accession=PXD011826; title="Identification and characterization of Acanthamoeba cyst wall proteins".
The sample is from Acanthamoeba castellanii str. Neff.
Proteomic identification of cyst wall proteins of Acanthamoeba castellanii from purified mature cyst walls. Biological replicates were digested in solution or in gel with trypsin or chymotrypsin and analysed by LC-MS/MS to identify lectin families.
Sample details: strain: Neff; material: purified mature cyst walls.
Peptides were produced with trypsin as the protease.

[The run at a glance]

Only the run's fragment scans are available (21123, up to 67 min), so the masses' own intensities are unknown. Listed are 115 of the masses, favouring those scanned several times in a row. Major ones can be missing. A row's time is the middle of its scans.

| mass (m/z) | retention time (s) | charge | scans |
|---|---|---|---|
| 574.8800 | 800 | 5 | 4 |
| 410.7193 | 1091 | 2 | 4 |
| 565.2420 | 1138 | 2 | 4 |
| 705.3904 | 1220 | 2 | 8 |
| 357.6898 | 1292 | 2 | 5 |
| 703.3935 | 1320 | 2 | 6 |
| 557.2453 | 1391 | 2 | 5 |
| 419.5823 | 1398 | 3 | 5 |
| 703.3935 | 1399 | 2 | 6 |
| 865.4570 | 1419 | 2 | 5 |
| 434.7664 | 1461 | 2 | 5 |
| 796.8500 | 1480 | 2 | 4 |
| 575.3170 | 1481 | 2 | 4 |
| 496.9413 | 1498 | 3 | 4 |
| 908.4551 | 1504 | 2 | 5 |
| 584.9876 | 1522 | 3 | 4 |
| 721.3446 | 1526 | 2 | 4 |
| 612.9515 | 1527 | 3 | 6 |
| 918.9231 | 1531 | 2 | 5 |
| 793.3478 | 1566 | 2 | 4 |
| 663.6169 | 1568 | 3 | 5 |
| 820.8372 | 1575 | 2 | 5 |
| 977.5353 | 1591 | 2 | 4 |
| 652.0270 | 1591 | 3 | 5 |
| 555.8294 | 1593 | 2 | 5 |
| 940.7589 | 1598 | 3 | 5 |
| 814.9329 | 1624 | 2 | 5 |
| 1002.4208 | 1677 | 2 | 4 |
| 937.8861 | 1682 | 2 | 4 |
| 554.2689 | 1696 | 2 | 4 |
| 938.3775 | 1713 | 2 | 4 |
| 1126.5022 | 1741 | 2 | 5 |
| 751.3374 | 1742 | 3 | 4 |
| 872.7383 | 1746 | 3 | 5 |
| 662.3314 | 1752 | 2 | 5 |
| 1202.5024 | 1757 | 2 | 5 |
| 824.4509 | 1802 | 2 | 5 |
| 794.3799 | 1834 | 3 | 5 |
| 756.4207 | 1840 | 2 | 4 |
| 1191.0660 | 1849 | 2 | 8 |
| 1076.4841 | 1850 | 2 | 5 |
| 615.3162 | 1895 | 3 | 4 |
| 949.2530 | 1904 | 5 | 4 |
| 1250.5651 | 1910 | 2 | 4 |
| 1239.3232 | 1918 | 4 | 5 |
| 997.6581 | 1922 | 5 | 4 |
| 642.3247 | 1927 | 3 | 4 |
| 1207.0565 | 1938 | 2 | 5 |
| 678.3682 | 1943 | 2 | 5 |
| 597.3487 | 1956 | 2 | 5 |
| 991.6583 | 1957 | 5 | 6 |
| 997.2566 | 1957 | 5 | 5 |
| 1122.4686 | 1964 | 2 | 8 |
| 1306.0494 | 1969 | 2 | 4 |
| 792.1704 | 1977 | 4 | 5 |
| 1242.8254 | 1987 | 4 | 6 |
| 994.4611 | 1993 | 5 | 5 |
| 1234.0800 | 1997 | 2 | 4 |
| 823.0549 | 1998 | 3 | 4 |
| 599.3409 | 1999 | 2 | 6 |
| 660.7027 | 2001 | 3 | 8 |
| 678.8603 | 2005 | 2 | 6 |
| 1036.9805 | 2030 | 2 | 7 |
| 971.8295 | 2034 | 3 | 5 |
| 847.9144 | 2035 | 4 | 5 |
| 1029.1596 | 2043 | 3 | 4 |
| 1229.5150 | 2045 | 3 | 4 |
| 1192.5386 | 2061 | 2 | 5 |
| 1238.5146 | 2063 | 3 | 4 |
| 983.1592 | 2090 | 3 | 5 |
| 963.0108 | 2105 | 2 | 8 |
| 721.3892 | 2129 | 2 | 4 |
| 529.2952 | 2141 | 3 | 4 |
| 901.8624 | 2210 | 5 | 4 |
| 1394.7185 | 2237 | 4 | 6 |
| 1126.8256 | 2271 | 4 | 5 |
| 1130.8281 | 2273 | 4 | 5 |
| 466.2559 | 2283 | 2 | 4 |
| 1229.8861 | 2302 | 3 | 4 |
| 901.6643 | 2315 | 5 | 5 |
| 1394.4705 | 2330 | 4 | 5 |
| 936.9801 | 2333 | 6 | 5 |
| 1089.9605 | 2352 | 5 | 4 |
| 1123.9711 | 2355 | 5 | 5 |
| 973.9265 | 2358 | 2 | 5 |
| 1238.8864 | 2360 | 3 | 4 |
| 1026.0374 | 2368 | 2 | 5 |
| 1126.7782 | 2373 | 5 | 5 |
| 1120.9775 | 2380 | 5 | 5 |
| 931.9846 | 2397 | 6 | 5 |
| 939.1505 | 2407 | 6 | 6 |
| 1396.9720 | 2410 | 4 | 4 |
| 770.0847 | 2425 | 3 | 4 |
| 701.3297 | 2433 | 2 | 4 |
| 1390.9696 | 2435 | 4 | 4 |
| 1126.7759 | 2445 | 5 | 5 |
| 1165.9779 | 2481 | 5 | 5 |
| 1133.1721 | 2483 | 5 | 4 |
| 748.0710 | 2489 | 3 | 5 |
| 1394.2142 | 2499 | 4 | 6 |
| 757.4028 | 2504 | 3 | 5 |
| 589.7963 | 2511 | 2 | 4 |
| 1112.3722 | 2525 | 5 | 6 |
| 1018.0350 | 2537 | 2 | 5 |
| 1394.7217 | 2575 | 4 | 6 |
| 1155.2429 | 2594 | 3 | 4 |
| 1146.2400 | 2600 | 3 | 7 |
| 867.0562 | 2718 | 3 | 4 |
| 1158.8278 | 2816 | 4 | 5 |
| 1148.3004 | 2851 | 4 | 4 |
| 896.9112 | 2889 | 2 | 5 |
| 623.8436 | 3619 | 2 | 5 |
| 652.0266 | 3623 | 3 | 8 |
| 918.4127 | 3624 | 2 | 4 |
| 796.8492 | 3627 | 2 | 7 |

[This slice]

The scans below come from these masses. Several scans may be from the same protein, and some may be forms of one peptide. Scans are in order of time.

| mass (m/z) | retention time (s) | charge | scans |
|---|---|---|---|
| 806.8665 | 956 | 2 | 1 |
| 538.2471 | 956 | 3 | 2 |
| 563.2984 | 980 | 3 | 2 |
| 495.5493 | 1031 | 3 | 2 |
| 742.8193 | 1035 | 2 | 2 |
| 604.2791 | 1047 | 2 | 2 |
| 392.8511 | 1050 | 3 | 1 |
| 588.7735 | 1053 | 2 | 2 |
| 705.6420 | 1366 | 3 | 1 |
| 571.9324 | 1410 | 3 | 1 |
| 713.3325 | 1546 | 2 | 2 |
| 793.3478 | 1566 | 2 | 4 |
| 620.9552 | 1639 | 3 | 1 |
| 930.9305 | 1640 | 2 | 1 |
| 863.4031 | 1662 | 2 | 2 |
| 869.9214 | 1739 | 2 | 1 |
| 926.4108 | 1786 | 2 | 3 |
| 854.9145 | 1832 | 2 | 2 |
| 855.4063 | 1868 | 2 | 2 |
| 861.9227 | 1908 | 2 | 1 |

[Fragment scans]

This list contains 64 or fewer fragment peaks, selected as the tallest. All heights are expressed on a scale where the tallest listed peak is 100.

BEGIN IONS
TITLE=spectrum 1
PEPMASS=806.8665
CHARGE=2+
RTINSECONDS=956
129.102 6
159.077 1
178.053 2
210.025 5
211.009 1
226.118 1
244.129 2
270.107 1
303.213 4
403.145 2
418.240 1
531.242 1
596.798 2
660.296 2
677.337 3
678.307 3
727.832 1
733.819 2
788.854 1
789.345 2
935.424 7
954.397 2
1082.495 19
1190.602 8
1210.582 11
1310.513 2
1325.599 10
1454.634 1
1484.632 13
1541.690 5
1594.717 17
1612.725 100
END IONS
Possible identities:
1) ASEDKFEEC(cam)VDRK | high, 99%
Protein: Choice-of-anchor A domain-containing protein (ACA1_164810, L8GRM4)
Identified fragments: 1612.725 is precursor, 1082.495 is y8, 1210.582 is y9, 1325.599 is y10, 935.424 is y7, 129.102 is y1-H2O, 1541.690 is y12, 303.213 is y2, 678.307 is b6, 677.337 is y5, 1310.513 is b11, 660.296 is b6-H2O, 403.145 is b4, 733.819 is b12++, 789.345 is b7-H2O, 596.798 is y9-H2O++, 727.832 is y11++, 418.240 is y3, 159.077 is b2, 270.107 is b3-H2O, 531.242 is b5

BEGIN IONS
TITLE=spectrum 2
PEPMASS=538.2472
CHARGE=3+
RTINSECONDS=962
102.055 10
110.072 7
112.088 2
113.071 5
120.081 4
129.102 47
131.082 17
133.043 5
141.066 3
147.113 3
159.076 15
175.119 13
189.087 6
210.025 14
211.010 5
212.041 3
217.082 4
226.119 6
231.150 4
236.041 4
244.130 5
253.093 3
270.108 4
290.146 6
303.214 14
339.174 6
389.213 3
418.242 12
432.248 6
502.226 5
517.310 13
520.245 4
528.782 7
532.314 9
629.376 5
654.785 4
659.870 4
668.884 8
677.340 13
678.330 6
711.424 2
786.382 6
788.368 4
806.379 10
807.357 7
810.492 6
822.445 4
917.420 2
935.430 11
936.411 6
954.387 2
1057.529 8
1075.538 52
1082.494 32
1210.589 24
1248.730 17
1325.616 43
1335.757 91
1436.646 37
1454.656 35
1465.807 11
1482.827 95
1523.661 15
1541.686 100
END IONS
Same neutral mass as scan 1, in a different charge state and at about the same time. Shared peaks include that scan's y2, y3, y5, y7, y8, y9, y10 and y12.
Possible identities:
1) ASEDKFEEC(cam)VDRK | high, 99%
Protein: Choice-of-anchor A domain-containing protein (ACA1_164810, L8GRM4)
Identified fragments: 1541.686 is y12, 129.102 is y1-H2O, 1325.616 is y10, 1436.646 is y11-H2O, 1454.656 is y11, 1082.494 is y8, 1210.589 is y9, 131.082 is a2, 159.076 is b2, 303.214 is y2, 677.340 is y5, 517.310 is y4, 418.242 is y3, 935.430 is y7, 806.379 is y6, 102.055 is imm(E), 807.357 is b7, 189.087 is SE-CO internal, 339.174 is y5++, 244.130 is DK internal, 133.043 is imm(C(cam)), 120.081 is imm(F), 788.368 is y6-H2O, 217.082 is SE internal, 270.108 is b3-H2O, 141.066 is b2-H2O, 147.113 is y1, 917.420 is y7-H2O, 112.088 is imm(R-NH3)

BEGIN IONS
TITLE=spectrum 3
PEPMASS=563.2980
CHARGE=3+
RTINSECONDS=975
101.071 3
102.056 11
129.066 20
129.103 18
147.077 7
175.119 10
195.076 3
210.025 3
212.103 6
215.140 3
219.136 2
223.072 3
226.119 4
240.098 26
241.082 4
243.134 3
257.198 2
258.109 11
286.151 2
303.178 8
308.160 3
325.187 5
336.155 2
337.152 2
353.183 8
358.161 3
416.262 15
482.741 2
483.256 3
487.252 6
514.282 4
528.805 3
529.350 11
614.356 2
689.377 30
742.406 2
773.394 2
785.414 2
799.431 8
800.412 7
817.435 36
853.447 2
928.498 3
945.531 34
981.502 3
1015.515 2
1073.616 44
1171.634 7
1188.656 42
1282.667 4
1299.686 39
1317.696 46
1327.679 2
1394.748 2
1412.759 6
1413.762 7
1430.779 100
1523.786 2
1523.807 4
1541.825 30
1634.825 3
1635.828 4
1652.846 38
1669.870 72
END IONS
Possible identities:
1) EQLEDKKQC(cam)LIQR | high, 99%
Protein: Choice-of-anchor A domain-containing protein (ACA1_164810, L8GRM4)
Identified fragments: 1430.779 is y11, 1317.696 is y10, 1188.656 is y9, 1299.686 is y10-H2O, 817.435 is y6, 945.531 is y7, 1541.825 is y12-NH3, 689.377 is y5, 240.098 is b2-H2O, 416.262 is y3, 529.350 is y4, 102.056 is a1, 258.109 is b2, 175.119 is y1, 303.178 is y2, 353.183 is b3-H2O, 1413.762 is y11-NH3, 1171.634 is y9-NH3, 800.412 is y6-NH3, 1412.759 is y11-H2O, 241.082 is b2-NH3, 243.134 is LE internal, 358.161 is LED internal, 215.140 is LE-CO internal, 101.071 is imm(Q), 928.498 is y7-NH3, 981.502 is b8-H2O, 528.805 is y8-NH3++, 257.198 is KK internal, 853.447 is b7-H2O, 286.151 is y2-NH3

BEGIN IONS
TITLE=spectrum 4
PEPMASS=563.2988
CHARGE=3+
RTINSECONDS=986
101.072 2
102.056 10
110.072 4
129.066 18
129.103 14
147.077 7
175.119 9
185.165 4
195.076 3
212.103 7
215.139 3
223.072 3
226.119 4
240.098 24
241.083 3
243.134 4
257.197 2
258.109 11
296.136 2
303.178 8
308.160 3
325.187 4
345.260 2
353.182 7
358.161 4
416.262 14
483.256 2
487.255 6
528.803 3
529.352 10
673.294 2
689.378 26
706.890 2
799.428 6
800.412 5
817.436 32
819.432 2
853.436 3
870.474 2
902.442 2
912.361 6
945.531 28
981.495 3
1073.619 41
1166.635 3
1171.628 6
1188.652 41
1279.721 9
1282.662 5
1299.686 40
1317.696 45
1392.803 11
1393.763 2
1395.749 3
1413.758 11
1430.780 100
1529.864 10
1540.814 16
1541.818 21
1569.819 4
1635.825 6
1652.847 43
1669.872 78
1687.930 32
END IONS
Same precursor as scan 3 and at about the same time. Shared peaks include that scan's y2, y3, y5, y6, y7, y9, y10 and y11.
Possible identities:
1) EQLEDKKQC(cam)LIQR | high, 99%
Protein: Choice-of-anchor A domain-containing protein (ACA1_164810, L8GRM4)
Identified fragments: 1430.780 is y11, 1317.696 is y10, 1073.619 is y8, 1188.652 is y9, 1299.686 is y10-H2O, 817.436 is y6, 945.531 is y7, 689.378 is y5, 240.098 is b2-H2O, 1541.818 is y12-NH3, 416.262 is y3, 1413.758 is y11-NH3, 258.109 is b2, 102.056 is a1, 175.119 is y1, 303.178 is y2, 353.182 is b3-H2O, 1171.628 is y9-NH3, 800.412 is y6-NH3, 358.161 is LED internal, 243.134 is LE internal, 241.083 is b2-NH3, 528.803 is y8-NH3++, 853.436 is b7-H2O, 215.139 is LE-CO internal, 981.495 is b8-H2O, 101.072 is imm(Q), 257.197 is KK internal, 706.890 is y11-H2O++

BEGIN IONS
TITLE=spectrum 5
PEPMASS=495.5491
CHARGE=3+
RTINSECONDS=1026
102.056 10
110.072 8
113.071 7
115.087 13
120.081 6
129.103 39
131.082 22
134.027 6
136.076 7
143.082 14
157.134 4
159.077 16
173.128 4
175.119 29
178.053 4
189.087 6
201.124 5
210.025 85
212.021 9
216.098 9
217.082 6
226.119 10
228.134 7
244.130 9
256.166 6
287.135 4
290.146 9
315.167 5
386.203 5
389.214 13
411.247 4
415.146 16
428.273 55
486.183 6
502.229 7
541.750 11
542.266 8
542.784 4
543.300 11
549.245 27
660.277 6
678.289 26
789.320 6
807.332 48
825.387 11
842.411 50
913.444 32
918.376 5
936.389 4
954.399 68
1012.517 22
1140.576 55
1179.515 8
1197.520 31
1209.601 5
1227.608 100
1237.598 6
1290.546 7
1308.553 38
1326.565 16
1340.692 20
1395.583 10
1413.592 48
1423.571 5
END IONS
Relative to scan 1, the neutral mass is about 128.09 Da lighter. Recurring here: scan 1's b2. Shifted by that mass: that scan's y2 to 175.119 (y1 here), y3 to 290.146 (y2 here), y5 to 549.245 (y4 here), y7 to 807.332 (y6 here), y8 to 954.399 (y7 here).
Possible identities:
1) ASEDKFEEC(cam)VDR | high, 99%
Protein: Choice-of-anchor A domain-containing protein (ACA1_164810, L8GRM4)
Identified fragments: 954.399 is y7, 1413.592 is y11, 807.332 is y6, 1308.553 is y10-H2O, 1197.520 is y9, 175.119 is y1, 549.245 is y4, 678.289 is y5, 131.082 is a2, 1326.565 is y10, 159.077 is b2, 389.214 is y3, 541.750 is y8++, 102.056 is imm(E), 1395.583 is y11-H2O, 290.146 is y2, 1179.515 is y9-H2O, 120.081 is imm(F), 660.277 is y5-H2O, 789.320 is y6-H2O, 918.376 is b8-H2O, 936.389 is b8
Looks chimeric with: AALSGAVAPSDDPRR, 3+, precursor 494.93. Ions: 143.082 is b2, 256.166 is b3, 428.273 is y3, 543.300 is y4, 842.411 is y7, 913.444 is y8, 1012.517 is y9, 1140.576 is y11, 1227.608 is y12, 1340.692 is y13

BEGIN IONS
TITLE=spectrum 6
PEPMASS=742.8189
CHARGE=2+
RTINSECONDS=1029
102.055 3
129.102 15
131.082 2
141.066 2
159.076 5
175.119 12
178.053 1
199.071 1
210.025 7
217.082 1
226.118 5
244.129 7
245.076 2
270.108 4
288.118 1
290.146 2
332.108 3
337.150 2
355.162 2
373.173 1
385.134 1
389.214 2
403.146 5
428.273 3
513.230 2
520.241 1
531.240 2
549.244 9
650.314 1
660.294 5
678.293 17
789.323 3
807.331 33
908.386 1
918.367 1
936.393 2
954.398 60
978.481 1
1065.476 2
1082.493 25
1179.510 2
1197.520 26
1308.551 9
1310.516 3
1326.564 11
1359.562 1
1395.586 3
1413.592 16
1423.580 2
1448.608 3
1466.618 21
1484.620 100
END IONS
The same neutral mass as scan 5, at another charge and at about the same time. Shared peaks include that scan's y3, y4, y5, y6, y7, y9, y10 and y11.
Possible identities:
1) ASEDKFEEC(cam)VDR | high, 99%
Protein: Choice-of-anchor A domain-containing protein (ACA1_164810, L8GRM4)
Identified fragments: 954.398 is y7, 807.331 is y6, 1197.520 is y9, 1082.493 is y8, 678.293 is y5, 1413.592 is y11, 175.119 is y1, 1326.564 is y10, 1308.551 is y10-H2O, 549.244 is y4, 244.129 is DK internal, 660.294 is b6-H2O, 403.146 is b4, 159.076 is b2, 270.108 is b3-H2O, 789.323 is y6-H2O, 1310.516 is b11, 1395.586 is y11-H2O, 102.055 is imm(E), 332.108 is SED internal, 131.082 is a2, 290.146 is y2, 531.240 is b5, 936.393 is b8, 245.076 is ED internal, 141.066 is b2-H2O, 1179.510 is y9-H2O, 513.230 is b5-H2O, 389.214 is y3, 355.162 is EDK-H2O internal, 373.173 is EDK internal, 199.071 is SE-H2O internal, 288.118 is b3, 520.241 is EDKF internal, 385.134 is b4-H2O, 217.082 is SE internal

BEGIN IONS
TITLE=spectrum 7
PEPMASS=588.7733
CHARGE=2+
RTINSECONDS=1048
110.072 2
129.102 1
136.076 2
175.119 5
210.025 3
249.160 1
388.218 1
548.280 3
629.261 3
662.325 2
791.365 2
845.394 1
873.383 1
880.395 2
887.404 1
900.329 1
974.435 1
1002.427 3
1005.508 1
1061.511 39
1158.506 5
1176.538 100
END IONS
Possible identities:
1) DGGRENPFER | high, 99%
Protein: Choice-of-anchor A domain-containing protein (ACA1_164810, L8GRM4)
Identified fragments: 1176.538 is precursor, 1061.511 is y9, 175.119 is y1, 1002.427 is b9, 548.280 is y4, 629.261 is b6, 662.325 is y5, 791.365 is y6, 845.394 is a8, 974.435 is a9, 873.383 is b8

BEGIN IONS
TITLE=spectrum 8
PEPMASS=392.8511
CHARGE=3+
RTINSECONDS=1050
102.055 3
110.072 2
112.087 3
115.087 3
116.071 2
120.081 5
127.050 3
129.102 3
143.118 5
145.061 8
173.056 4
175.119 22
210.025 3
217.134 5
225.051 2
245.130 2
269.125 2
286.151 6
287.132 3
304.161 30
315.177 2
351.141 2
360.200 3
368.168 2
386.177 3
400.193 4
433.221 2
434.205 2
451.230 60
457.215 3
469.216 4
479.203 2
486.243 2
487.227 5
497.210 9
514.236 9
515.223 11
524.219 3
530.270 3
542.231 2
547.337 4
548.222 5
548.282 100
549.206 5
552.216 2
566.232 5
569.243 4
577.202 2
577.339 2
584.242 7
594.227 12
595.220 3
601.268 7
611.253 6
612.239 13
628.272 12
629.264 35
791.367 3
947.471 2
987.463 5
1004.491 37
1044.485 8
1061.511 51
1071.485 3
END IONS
The same neutral mass as scan 7, at another charge and at about the same time. Shared peaks include scan 7's b6, y1, y4, y6 and y9.
Possible identities:
1) DGGRENPFER | high, 99%
Protein: Choice-of-anchor A domain-containing protein (ACA1_164810, L8GRM4)
Identified fragments: 548.282 is y4, 451.230 is y3, 1061.511 is y9, 1004.491 is y8, 629.264 is b6, 304.161 is y2, 175.119 is y1, 612.239 is b6-NH3, 515.223 is b5, 497.210 is b5-H2O, 1044.485 is y9-NH3, 145.061 is a2, 601.268 is a6, 286.151 is y2-H2O, 611.253 is b6-H2O, 987.463 is y8-NH3, 217.134 is PF-CO internal, 487.227 is a5, 120.081 is imm(F), 173.056 is b2, 400.193 is REN internal, 112.087 is imm(R-NH3), 457.215 is GREN internal, 530.270 is y4-H2O, 102.055 is imm(E), 287.132 is y2-NH3, 386.177 is b4, 791.367 is y6, 433.221 is y3-H2O, 368.168 is b4-H2O, 245.130 is PF internal, 947.471 is y7, 434.205 is y3-NH3

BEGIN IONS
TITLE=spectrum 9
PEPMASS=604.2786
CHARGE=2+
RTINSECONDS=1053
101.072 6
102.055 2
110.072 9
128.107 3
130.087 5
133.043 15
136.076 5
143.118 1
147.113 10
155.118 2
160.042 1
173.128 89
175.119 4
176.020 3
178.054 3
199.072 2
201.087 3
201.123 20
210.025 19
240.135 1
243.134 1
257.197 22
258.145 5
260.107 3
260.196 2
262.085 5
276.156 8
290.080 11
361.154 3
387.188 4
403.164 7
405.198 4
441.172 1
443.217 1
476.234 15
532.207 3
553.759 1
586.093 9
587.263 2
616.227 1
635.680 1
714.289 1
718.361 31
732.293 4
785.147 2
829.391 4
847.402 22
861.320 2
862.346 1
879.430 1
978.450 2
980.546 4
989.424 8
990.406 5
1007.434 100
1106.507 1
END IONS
Possible identities:
1) TVC(cam)ELEAEEK | high, 99%
Protein: Choice-of-anchor A domain-containing protein (ACA1_164810, L8GRM4)
Identified fragments: 1007.434 is y8, 173.128 is a2, 718.361 is y6, 847.402 is y7, 201.123 is b2, 476.234 is y4, 133.043 is imm(C(cam)), 290.080 is C(cam)E internal, 147.113 is y1, 989.424 is y8-H2O, 276.156 is y2, 403.164 is C(cam)EL internal, 262.085 is C(cam)E-CO internal, 990.406 is y8-NH3, 130.087 is y1-NH3, 258.145 is y2-H2O, 829.391 is y7-H2O, 405.198 is y3, 387.188 is y3-H2O, 532.207 is C(cam)ELE internal, 260.107 is VC(cam) internal, 201.087 is EA internal, 361.154 is b3, 102.055 is imm(E), 587.263 is y5-H2O, 1106.507 is y9, 443.217 is ELEA internal, 243.134 is EL internal, 553.759 is y9++

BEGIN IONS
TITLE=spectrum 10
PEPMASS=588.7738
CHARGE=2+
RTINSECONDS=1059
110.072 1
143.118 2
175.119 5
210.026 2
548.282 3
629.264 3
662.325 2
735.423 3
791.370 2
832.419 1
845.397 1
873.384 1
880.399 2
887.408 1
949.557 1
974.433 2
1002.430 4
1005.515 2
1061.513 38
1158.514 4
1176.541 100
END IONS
The same precursor as scan 7 and at about the same time. The peaks in common include that scan's b6, b8, b9, y1, y4, y5, y6 and y9.
Possible identities:
1) DGGRENPFER | high, 99%
Protein: Choice-of-anchor A domain-containing protein (ACA1_164810, L8GRM4)
Identified fragments: 1176.541 is precursor, 1061.513 is y9, 175.119 is y1, 1002.430 is b9, 548.282 is y4, 629.264 is b6, 791.370 is y6, 662.325 is y5, 974.433 is a9, 873.384 is b8

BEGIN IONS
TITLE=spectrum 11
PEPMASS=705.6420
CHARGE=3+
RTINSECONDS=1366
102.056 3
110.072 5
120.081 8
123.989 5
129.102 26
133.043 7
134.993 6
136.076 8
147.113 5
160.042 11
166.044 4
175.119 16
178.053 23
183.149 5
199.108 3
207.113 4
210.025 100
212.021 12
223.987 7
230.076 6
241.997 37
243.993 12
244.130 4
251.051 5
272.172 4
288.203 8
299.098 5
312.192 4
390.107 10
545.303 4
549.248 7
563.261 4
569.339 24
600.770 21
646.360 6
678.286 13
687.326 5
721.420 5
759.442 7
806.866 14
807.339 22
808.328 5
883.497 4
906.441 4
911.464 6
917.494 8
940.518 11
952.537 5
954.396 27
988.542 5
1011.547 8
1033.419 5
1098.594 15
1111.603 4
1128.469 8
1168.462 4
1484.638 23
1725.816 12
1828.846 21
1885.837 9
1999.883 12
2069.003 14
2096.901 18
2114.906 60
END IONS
Relative to scan 5, the neutral mass is about 630.28 Da heavier. The peaks in common include scan 5's y1, y4, y5 and y7.
Possible identities:
1) DNC(cam)LKASEDKFEEC(cam)VDR | high, 99%
Protein: Choice-of-anchor A domain-containing protein (ACA1_164810, L8GRM4)
Identified fragments: 2114.906 is precursor, 954.396 is y7, 1484.638 is y12, 175.119 is y1, 806.866 is y13++, 678.286 is y5, 1999.883 is y16, 1725.816 is y14, 390.107 is b3, 1885.837 is y15, 120.081 is imm(F), 549.248 is y4, 133.043 is imm(C(cam)), 230.076 is b2, 1033.419 is b9, 102.056 is imm(E)

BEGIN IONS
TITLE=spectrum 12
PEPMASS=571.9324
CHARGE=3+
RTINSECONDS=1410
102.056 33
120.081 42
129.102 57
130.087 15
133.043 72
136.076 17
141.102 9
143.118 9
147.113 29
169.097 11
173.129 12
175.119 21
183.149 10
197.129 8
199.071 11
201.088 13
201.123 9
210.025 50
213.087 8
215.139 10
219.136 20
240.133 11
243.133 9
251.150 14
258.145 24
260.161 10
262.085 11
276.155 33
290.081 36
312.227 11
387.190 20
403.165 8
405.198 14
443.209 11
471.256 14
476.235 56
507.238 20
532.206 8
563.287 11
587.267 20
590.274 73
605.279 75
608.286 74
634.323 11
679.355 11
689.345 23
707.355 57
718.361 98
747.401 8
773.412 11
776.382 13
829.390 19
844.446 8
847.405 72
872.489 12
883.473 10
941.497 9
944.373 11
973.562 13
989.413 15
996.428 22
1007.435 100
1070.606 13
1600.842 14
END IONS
Relative to scan 9, the neutral mass is about 506.23 Da heavier. The peaks in common include that scan's y1, y2, y3, y4, y6, y7 and y8. Moved by the same mass: scan 9's b2 to 707.355 (b6 here).
Possible identities:
1) KC(cam)AFTVC(cam)ELEAEEK | high, 99%
Protein: Choice-of-anchor A domain-containing protein (ACA1_164810, L8GRM4)
Identified fragments: 1007.435 is y8, 718.361 is y6, 605.279 is y5, 608.286 is b5, 590.274 is b5-H2O, 133.043 is imm(C(cam)), 847.405 is y7, 129.102 is y1-H2O, 707.355 is b6, 476.235 is y4, 120.081 is imm(F), 290.081 is C(cam)E internal, 102.056 is imm(E), 276.155 is y2, 147.113 is y1, 258.145 is y2-H2O, 689.345 is b6-H2O, 996.428 is b8, 507.238 is b4, 387.190 is y3-H2O, 587.267 is y5-H2O, 829.390 is y7-H2O, 130.087 is y1-NH3, 405.198 is y3, 201.088 is EA internal, 173.129 is TV-CO internal, 679.355 is a6, 262.085 is C(cam)E-CO internal, 215.139 is EL-CO internal, 201.123 is TV internal, 243.133 is EL internal, 403.165 is C(cam)EL internal, 532.206 is C(cam)ELE internal

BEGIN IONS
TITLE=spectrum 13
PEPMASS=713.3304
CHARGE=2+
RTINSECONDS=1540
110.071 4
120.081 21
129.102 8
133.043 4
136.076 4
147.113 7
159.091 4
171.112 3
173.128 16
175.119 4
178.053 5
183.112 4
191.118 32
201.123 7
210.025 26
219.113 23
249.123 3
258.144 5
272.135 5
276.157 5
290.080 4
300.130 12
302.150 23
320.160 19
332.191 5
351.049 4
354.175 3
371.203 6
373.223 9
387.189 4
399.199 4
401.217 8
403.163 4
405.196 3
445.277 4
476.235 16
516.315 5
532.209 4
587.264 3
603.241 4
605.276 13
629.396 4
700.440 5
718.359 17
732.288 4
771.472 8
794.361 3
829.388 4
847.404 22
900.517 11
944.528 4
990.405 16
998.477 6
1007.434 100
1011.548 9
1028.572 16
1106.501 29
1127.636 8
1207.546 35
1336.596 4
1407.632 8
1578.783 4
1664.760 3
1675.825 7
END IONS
Compared with scan 9, this peptide measures about 218.10 Da heavier. Shared peaks include scan 9's y1, y2, y3, y4, y6, y7, y8 and y9.
Possible identities:
1) AFTVC(cam)ELEAEEK | high, 99%
Protein: Choice-of-anchor A domain-containing protein (ACA1_164810, L8GRM4)
Identified fragments: 1007.434 is y8, 1207.546 is y10, 191.118 is a2, 1106.501 is y9, 219.113 is b2, 302.150 is b3-H2O, 847.404 is y7, 120.081 is imm(F), 320.160 is b3, 718.359 is y6, 990.405 is y8-NH3, 173.128 is TV-CO internal, 476.235 is y4, 605.276 is y5, 129.102 is y1-H2O, 401.217 is b4-H2O, 201.123 is TV internal, 147.113 is y1, 276.157 is y2, 258.144 is y2-H2O, 133.043 is imm(C(cam)), 290.080 is C(cam)E internal, 829.388 is y7-H2O, 1336.596 is y11-H2O, 532.209 is C(cam)ELE internal, 183.112 is TV-H2O internal, 387.189 is y3-H2O, 403.163 is C(cam)EL internal, 405.196 is y3, 249.123 is FT internal, 587.264 is y5-H2O

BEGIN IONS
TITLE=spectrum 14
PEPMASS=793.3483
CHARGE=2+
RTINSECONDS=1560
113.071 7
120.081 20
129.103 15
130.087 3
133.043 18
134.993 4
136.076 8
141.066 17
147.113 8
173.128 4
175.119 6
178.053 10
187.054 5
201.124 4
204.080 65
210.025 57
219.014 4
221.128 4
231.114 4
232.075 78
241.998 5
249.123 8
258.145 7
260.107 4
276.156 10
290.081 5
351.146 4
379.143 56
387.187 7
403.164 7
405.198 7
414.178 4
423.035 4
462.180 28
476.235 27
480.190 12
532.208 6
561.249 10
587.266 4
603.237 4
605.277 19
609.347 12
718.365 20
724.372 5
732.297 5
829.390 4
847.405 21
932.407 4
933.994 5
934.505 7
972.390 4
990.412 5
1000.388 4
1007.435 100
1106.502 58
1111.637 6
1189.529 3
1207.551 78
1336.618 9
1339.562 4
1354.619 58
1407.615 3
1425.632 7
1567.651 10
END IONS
Against scan 12, this peptide measures about 128.09 Da lighter. The peaks in common include that scan's y1, y2, y3, y4, y5, y6, y7 and y8. Shifted by that mass: scan 12's b4 to 379.143 (b3 here), b5 to 480.190 (b4 here).
Possible identities:
1) C(cam)AFTVC(cam)ELEAEEK | high, 99%
Protein: Choice-of-anchor A domain-containing protein (ACA1_164810, L8GRM4)
Identified fragments: 1007.435 is y8, 1207.551 is y10, 232.075 is b2, 204.080 is a2, 1106.502 is y9, 1354.619 is y11, 379.143 is b3, 462.180 is b4-H2O, 476.235 is y4, 847.405 is y7, 120.081 is imm(F), 718.365 is y6, 605.277 is y5, 133.043 is a1, 129.103 is y1-H2O, 480.190 is b4, 276.156 is y2, 561.249 is b5-H2O, 1336.618 is y11-H2O, 147.113 is y1, 249.123 is FT internal, 258.145 is y2-H2O, 405.198 is y3, 387.187 is y3-H2O, 403.164 is C(cam)EL internal, 532.208 is C(cam)ELE internal, 290.081 is C(cam)E internal, 990.412 is y8-NH3, 221.128 is FT-CO internal, 587.266 is y5-H2O, 231.114 is FT-H2O internal, 173.128 is TV-CO internal, 201.124 is TV internal, 351.146 is a3, 829.390 is y7-H2O, 260.107 is VC(cam) internal, 130.087 is y1-NH3

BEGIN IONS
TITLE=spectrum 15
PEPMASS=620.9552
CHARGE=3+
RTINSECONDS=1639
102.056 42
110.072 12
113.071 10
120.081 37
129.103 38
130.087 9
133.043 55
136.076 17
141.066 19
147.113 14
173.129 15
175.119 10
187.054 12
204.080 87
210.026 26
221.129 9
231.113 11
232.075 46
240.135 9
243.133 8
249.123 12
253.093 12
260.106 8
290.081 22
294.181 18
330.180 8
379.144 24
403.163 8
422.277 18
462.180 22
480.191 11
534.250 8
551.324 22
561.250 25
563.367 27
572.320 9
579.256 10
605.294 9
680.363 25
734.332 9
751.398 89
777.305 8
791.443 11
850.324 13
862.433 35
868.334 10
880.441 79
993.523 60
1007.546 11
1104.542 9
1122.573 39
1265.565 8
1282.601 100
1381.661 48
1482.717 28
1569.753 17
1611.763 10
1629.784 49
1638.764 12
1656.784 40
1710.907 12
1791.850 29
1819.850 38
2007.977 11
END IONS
Compared with scan 14, this peptide measures about 275.16 Da heavier. The peaks in common include scan 14's b2, b3, b4 and y1. Moved by the same mass: scan 14's y2 to 551.324 (y4 here), y3 to 680.363 (y5 here), y4 to 751.398 (y6 here), y5 to 880.441 (y7 here), y6 to 993.523 (y8 here).
Possible identities:
1) C(cam)AFTVC(cam)ELEAEEKFK | high, 99%
Protein: Choice-of-anchor A domain-containing protein (ACA1_164810, L8GRM4)
Identified fragments: 1282.601 is y10, 751.398 is y6, 204.080 is a2, 880.441 is y7, 993.523 is y8, 133.043 is a1, 1629.784 is y13, 1381.661 is y11, 232.075 is b2, 102.056 is imm(E), 1122.573 is y9, 129.103 is y1-H2O, 120.081 is imm(F), 862.433 is y7-H2O, 1482.717 is y12, 561.250 is b5-H2O, 680.363 is y5, 379.144 is b3, 462.180 is b4-H2O, 551.324 is y4, 290.081 is C(cam)E internal, 422.277 is y3, 294.181 is y2, 147.113 is y1, 850.324 is b7-H2O, 249.123 is FT internal, 231.113 is FT-H2O internal, 480.191 is b4, 579.256 is b5, 1611.763 is y13-H2O, 868.334 is b7, 221.129 is FT-CO internal, 130.087 is y1-NH3, 260.106 is VC(cam) internal, 243.133 is EL internal, 1265.565 is y10-NH3, 403.163 is C(cam)EL internal

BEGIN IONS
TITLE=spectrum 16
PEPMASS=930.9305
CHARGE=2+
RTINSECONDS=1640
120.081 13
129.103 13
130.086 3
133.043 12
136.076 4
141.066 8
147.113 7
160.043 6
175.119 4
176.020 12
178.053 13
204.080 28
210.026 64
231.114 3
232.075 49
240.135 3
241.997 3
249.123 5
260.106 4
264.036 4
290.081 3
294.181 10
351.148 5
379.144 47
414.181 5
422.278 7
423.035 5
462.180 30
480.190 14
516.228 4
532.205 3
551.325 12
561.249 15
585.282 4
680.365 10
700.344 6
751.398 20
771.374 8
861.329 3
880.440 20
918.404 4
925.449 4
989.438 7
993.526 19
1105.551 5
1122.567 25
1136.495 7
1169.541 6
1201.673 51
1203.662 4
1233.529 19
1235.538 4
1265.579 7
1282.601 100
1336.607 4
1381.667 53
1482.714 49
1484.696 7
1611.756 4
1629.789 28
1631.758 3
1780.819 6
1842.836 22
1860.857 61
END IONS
The same neutral mass as scan 15, at another charge and at about the same time. Recurring here: scan 15's y6, y7, y8, y9, y10, y11, y12 and y13.
Possible identities:
1) C(cam)AFTVC(cam)ELEAEEKFK | high, 99%
Protein: Choice-of-anchor A domain-containing protein (ACA1_164810, L8GRM4)
Identified fragments: 1282.601 is y10, 1860.857 is precursor, 1381.667 is y11, 232.075 is b2, 1482.714 is y12, 379.144 is b3, 462.180 is b4-H2O, 1629.789 is y13, 204.080 is a2, 1122.567 is y9, 880.440 is y7, 751.398 is y6, 993.526 is y8, 561.249 is b5-H2O, 480.190 is b4, 120.081 is imm(F), 129.103 is y1-H2O, 551.325 is y4, 133.043 is a1, 680.365 is y5, 294.181 is y2, 422.278 is y3, 1265.579 is y10-NH3, 147.113 is y1, 249.123 is FT internal, 351.148 is a3, 1105.551 is y9-NH3, 260.106 is VC(cam) internal, 231.114 is FT-H2O internal, 290.081 is C(cam)E internal, 532.205 is C(cam)ELE internal, 130.086 is y1-NH3

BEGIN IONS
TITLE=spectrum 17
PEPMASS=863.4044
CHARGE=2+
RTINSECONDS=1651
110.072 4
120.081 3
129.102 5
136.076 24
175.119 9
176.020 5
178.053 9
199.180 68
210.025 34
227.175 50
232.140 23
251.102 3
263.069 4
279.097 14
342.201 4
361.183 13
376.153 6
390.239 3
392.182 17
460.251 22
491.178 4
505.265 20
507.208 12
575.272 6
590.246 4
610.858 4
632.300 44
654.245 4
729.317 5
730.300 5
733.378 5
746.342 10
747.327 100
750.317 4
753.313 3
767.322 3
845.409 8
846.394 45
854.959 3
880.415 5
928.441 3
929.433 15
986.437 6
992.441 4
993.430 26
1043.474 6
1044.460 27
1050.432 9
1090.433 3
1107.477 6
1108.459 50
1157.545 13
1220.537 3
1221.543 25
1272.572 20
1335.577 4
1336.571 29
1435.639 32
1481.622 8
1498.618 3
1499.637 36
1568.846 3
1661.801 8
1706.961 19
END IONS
Possible identities:
1) LIYDLDM(ox)VN(deam)GDVEGR | high, 99%
Protein: Choice-of-anchor A domain-containing protein (ACA1_164810, L8GRM4)
Identified fragments: 747.327 is y7, 199.180 is a2, 227.175 is b2, 1108.459 is y10, 846.394 is y8, 632.300 is y6, 1499.637 is y13, 1435.639 is y13-CH4SO, 1336.571 is y12, 1044.460 is y10-CH4SO, 993.430 is y9, 1221.543 is y11, 136.076 is imm(Y), 232.140 is y2, 460.251 is y4, 505.265 is b4, 1272.572 is y12-CH4SO, 392.182 is IYD internal, 929.433 is y9-CH4SO, 279.097 is YD internal, 361.183 is y3, 1157.545 is y11-CH4SO, 507.208 is YDLD internal, 175.119 is y1, 1481.622 is y13-H2O, 575.272 is y5, 376.153 is LDM(ox) internal, 730.300 is y7-NH3, 729.317 is y7-H2O, 880.415 is b7, 733.378 is b6, 750.317 is y13++, 491.178 is DLDM(ox) internal, 263.069 is DM(ox) internal, 251.102 is YD-CO internal, 390.239 is b3

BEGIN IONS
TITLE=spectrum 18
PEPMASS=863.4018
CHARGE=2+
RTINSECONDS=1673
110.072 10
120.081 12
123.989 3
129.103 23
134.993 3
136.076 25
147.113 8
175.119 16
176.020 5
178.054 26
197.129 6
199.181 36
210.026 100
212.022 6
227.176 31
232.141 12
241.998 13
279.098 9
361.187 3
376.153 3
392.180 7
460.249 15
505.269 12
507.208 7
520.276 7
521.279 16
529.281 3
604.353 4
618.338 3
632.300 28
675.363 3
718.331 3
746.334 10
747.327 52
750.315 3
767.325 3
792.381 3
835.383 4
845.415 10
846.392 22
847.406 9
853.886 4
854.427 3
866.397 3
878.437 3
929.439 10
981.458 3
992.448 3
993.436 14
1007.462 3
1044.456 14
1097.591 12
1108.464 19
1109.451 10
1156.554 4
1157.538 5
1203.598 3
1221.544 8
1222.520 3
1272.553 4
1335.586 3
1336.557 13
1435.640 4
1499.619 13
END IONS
The same precursor as scan 17 and at about the same time. The peaks in common include that scan's y7, y8, y9, y10, y11, y12, y13 and y13++.
Possible identities:
1) LIYDLDM(ox)VN(deam)GDVEGR | high, 99%
Protein: Choice-of-anchor A domain-containing protein (ACA1_164810, L8GRM4)
Identified fragments: 747.327 is y7, 199.181 is a2, 227.176 is b2, 632.300 is y6, 136.076 is imm(Y), 846.392 is y8, 1108.464 is y10, 175.119 is y1, 460.249 is y4, 993.436 is y9, 1044.456 is y10-CH4SO, 1499.619 is y13, 1336.557 is y12, 505.269 is b4, 232.141 is y2, 929.439 is y9-CH4SO, 279.098 is YD internal, 1221.544 is y11, 507.208 is YDLD internal, 392.180 is IYD internal, 1157.538 is y11-CH4SO, 1435.640 is y13-CH4SO, 361.187 is y3, 750.315 is y13++, 376.153 is LDM(ox) internal, 618.338 is b5

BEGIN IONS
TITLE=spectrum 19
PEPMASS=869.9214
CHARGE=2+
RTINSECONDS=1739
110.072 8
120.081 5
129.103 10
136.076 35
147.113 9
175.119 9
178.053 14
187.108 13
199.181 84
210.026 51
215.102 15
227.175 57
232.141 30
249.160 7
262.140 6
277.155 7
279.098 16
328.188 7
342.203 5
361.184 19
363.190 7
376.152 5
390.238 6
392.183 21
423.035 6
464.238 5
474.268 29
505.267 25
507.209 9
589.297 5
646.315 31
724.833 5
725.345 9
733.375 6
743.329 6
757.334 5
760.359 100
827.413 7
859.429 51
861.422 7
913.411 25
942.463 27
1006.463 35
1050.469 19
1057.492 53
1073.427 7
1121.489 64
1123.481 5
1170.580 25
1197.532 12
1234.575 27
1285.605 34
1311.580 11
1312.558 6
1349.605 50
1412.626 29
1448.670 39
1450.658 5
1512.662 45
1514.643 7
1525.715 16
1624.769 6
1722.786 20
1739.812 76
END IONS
Possible identities:
1) LIYDLDM(ox)VNGDVE(me)GR | low, 40%
2) LIYDLDM(ox)VNGD(me)VEGR | very low, 25%
Localization is not certain.
Protein: Choice-of-anchor A domain-containing protein (ACA1_164810, L8GRM4), if the peptide is right
Identified fragments for the first candidate: 760.359 is y7, 199.181 is a2, 1121.489 is y10, 227.175 is b2, 1057.492 is y10-CH4SO, 859.429 is y8, 1349.605 is y12, 1512.662 is y13, 1448.670 is y13-CH4SO, 136.076 is imm(Y), 1006.463 is y9, 1285.605 is y12-CH4SO, 646.315 is y6, 232.141 is y2, 474.268 is y4, 1234.575 is y11, 942.463 is y9-CH4SO, 505.267 is b4, 1170.580 is y11-CH4SO, 392.183 is IYD internal, 279.098 is YD internal, 215.102 is DV internal, 187.108 is DV-CO internal, 507.209 is YDLD internal, 175.119 is y1, 277.155 is IY internal, 249.160 is IY-CO internal, 390.238 is b3, 743.329 is y7-NH3, 733.375 is b6, 589.297 is y5, 376.152 is LDM(ox) internal

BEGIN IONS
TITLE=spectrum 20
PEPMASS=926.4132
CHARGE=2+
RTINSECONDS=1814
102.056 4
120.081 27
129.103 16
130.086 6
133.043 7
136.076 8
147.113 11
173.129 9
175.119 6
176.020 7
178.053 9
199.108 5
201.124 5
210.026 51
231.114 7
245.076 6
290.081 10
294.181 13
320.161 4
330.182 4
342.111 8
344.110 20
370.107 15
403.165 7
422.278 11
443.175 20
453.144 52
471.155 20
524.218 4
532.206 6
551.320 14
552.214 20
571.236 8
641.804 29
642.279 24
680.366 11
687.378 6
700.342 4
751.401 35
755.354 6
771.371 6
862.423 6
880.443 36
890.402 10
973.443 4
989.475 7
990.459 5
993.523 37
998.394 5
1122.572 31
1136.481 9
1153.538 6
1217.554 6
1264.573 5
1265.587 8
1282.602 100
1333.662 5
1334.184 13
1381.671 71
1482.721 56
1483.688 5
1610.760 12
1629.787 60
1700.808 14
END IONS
Compared with scan 15, this peptide measures about 9.03 Da lighter. The peaks in common include scan 15's y6, y7, y8, y9, y10, y11, y12 and y13. Shifted by that mass: that scan's b3 to 370.107, b4 to 471.155.
Possible identities:
1) C(triox)AFTVC(cam)ELEAEEKFK | fairly high, 90%
Protein: Choice-of-anchor A domain-containing protein (ACA1_164810, L8GRM4)
Identified fragments: 1282.602 is y10, 1381.671 is y11, 1629.787 is y13, 1482.721 is y12, 453.144 is b4-H2O, 993.523 is y8, 880.443 is y7, 751.401 is y6, 1122.572 is y9, 641.804 is y10++, 120.081 is imm(F), 552.214 is b5-H2O, 471.155 is b4, 129.103 is y1-H2O, 370.107 is b3, 551.320 is y4, 294.181 is y2, 680.366 is y5, 147.113 is y1, 422.278 is y3, 290.081 is C(cam)E internal, 173.129 is TV-CO internal, 342.111 is a3, 133.043 is imm(C(cam)), 403.165 is C(cam)EL internal, 130.086 is y1-NH3, 532.206 is C(cam)ELE internal, 201.124 is TV internal, 102.056 is imm(E), 320.161 is AFT internal

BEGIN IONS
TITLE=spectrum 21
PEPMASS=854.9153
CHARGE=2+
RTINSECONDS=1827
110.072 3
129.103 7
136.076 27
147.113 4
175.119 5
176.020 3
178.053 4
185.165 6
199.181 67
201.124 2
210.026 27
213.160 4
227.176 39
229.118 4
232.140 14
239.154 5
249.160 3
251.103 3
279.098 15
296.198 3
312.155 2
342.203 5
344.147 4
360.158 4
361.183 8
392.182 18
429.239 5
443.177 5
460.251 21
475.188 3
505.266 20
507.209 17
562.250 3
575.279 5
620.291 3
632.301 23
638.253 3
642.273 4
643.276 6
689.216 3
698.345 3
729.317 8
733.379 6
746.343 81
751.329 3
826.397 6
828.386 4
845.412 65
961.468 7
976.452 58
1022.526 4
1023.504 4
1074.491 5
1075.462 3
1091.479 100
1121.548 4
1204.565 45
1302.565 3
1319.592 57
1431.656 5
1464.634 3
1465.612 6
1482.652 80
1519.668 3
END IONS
Relative to scan 18, this peptide measures about 16.97 Da lighter. Recurring here: that scan's b2, b4, y1, y2, y3, y4 and y6. Moved by the same mass: that scan's y9 to 976.452, y10 to 1091.479, y11 to 1204.565, y12 to 1319.592, y13 to 1482.652.
Possible identities:
1) LIYDLDMVNGDVEGR | high, 99%
Protein: Choice-of-anchor A domain-containing protein (ACA1_164810, L8GRM4)
Identified fragments: 1091.479 is y10, 746.343 is y7, 1482.652 is y13, 199.181 is a2, 845.412 is y8, 976.452 is y9, 1319.592 is y12, 1204.565 is y11, 227.176 is b2, 136.076 is imm(Y), 632.301 is y6, 460.251 is y4, 505.266 is b4, 392.182 is IYD internal, 507.209 is YDLD internal, 279.098 is YD internal, 232.140 is y2, 361.183 is y3, 729.317 is y7-NH3, 733.379 is b6, 575.279 is y5, 175.119 is y1, 344.147 is DLD internal, 229.118 is DL internal, 828.386 is y8-NH3, 360.158 is LDM internal, 1302.565 is y12-NH3, 251.103 is YD-CO internal, 475.188 is DLDM internal, 1464.634 is y13-H2O, 201.124 is DL-CO internal

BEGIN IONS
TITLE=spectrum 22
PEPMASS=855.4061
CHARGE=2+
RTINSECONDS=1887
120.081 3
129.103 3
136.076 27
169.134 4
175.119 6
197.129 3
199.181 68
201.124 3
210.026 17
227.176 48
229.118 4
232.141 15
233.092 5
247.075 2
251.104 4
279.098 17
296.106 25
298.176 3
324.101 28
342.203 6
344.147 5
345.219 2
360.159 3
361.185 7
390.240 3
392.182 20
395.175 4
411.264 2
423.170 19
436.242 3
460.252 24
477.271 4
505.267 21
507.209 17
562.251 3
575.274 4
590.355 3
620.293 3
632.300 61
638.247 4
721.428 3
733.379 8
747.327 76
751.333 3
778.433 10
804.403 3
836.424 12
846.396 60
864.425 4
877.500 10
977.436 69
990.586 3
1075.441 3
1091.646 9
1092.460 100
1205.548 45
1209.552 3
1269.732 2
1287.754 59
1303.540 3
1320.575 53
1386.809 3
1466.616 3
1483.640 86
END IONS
Against scan 21, this peptide measures about 0.98 Da heavier. Recurring here: that scan's b4, b6, y1, y2, y3, y4, y5 and y6. Moved by the same mass: that scan's y7 to 747.327, y8 to 846.396, y9 to 977.436, y10 to 1092.460, y11 to 1205.548.
Possible identities:
1) LIYDLDMVN(deam)GDVEGR | high, 99%
Protein: Choice-of-anchor A domain-containing protein (ACA1_164810, L8GRM4)
Identified fragments: 1092.460 is y10, 1483.640 is y13, 747.327 is y7, 977.436 is y9, 199.181 is a2, 632.300 is y6, 846.396 is y8, 1320.575 is y12, 227.176 is b2, 1205.548 is y11, 136.076 is imm(Y), 460.252 is y4, 505.267 is b4, 392.182 is IYD internal, 507.209 is YDLD internal, 279.098 is YD internal, 232.141 is y2, 836.424 is a7, 733.379 is b6, 361.185 is y3, 175.119 is y1, 344.147 is DLD internal, 575.274 is y5, 229.118 is DL internal, 864.425 is b7, 251.104 is YD-CO internal, 477.271 is a4, 360.159 is LDM internal, 1075.441 is y10-NH3, 1466.616 is y13-NH3, 201.124 is DL-CO internal, 1303.540 is y12-NH3, 390.240 is b3, 247.075 is DM internal

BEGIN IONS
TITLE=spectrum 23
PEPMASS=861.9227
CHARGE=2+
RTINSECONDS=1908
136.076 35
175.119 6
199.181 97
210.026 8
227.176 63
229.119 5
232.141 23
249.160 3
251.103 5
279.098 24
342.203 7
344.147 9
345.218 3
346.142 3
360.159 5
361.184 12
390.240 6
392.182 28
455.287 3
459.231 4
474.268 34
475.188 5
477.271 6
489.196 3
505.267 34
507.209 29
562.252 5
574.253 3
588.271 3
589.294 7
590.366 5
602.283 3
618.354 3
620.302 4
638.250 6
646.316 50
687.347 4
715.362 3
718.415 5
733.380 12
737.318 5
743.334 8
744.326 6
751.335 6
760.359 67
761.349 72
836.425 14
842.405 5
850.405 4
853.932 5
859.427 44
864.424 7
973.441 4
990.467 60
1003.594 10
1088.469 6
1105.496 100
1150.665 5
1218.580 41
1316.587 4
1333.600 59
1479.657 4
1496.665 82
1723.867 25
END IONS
Possible identities:
1) LIYDLDMVNGDVE(me)GR | very low, 30%
2) LIYDLDMVNGD(me)VEGR | very low, 20%
Localization is not certain.
Protein: Choice-of-anchor A domain-containing protein (ACA1_164810, L8GRM4), if the peptide is right
Identified fragments for the first candidate: 1105.496 is y10, 199.181 is a2, 1496.665 is y13, 760.359 is y7, 227.176 is b2, 990.467 is y9, 1333.600 is y12, 646.316 is y6, 859.427 is y8, 1218.580 is y11, 136.076 is imm(Y), 474.268 is y4, 505.267 is b4, 507.209 is YDLD internal, 392.182 is IYD internal, 279.098 is YD internal, 232.141 is y2, 836.425 is a7, 733.380 is b6, 344.147 is DLD internal, 743.334 is y7-NH3, 864.424 is b7, 589.294 is y5, 390.240 is b3, 175.119 is y1, 477.271 is a4, 1088.469 is y10-NH3, 229.119 is DL internal, 360.159 is LDM internal, 251.103 is YD-CO internal, 842.405 is y8-NH3, 475.188 is DLDM internal, 973.441 is y9-NH3, 1316.587 is y12-NH3, 459.231 is LDMV internal, 346.142 is DMV internal, 618.354 is b5, 715.362 is b6-H2O

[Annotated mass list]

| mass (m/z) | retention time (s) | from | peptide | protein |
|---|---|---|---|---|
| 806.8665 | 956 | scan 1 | ASEDKFEEC(cam)VDRK | Choice-of-anchor A domain-containing protein (L8GRM4) |
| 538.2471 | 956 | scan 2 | ASEDKFEEC(cam)VDRK | Choice-of-anchor A domain-containing protein (L8GRM4) |
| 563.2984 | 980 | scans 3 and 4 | EQLEDKKQC(cam)LIQR | Choice-of-anchor A domain-containing protein (L8GRM4) |
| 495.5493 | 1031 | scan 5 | ASEDKFEEC(cam)VDR | Choice-of-anchor A domain-containing protein (L8GRM4) |
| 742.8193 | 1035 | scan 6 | ASEDKFEEC(cam)VDR | Choice-of-anchor A domain-containing protein (L8GRM4) |
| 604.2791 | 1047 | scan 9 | TVC(cam)ELEAEEK | Choice-of-anchor A domain-containing protein (L8GRM4) |
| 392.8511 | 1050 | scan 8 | DGGRENPFER | Choice-of-anchor A domain-containing protein (L8GRM4) |
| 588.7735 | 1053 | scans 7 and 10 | DGGRENPFER | Choice-of-anchor A domain-containing protein (L8GRM4) |
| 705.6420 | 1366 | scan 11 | DNC(cam)LKASEDKFEEC(cam)VDR | Choice-of-anchor A domain-containing protein (L8GRM4) |
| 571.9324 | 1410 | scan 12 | KC(cam)AFTVC(cam)ELEAEEK | Choice-of-anchor A domain-containing protein (L8GRM4) |
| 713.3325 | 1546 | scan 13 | AFTVC(cam)ELEAEEK | Choice-of-anchor A domain-containing protein (L8GRM4) |
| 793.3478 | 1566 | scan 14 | C(cam)AFTVC(cam)ELEAEEK | Choice-of-anchor A domain-containing protein (L8GRM4) |
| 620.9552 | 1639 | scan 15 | C(cam)AFTVC(cam)ELEAEEKFK | Choice-of-anchor A domain-containing protein (L8GRM4) |
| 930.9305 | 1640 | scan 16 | C(cam)AFTVC(cam)ELEAEEKFK | Choice-of-anchor A domain-containing protein (L8GRM4) |
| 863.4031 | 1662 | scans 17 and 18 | LIYDLDM(ox)VN(deam)GDVEGR | Choice-of-anchor A domain-containing protein (L8GRM4) |
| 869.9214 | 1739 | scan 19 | LIYDLDM(ox)VNGDVE(me)GR (only a guess) | Choice-of-anchor A domain-containing protein (L8GRM4), if the peptide is right |
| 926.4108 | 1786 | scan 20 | C(triox)AFTVC(cam)ELEAEEKFK | Choice-of-anchor A domain-containing protein (L8GRM4) |
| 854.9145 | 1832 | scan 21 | LIYDLDMVNGDVEGR | Choice-of-anchor A domain-containing protein (L8GRM4) |
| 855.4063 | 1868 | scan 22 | LIYDLDMVN(deam)GDVEGR | Choice-of-anchor A domain-containing protein (L8GRM4) |
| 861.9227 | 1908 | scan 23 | LIYDLDMVNGDVE(me)GR (only a guess) | Choice-of-anchor A domain-containing protein (L8GRM4), if the peptide is right |

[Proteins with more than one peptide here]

- Scans 1, 2, 3, 4, 5, 6, 7, 8, 9, 10, 11, 12, 13, 14, 15, 16, 17, 18, 20, 21 and 22: 11 peptides of Choice-of-anchor A domain-containing protein (ACA1_164810, L8GRM4). These scans cover residues 145-178, 188-197, 215-227 and 300-314 of its 532 residues. Scans 19 and 23 may belong here too.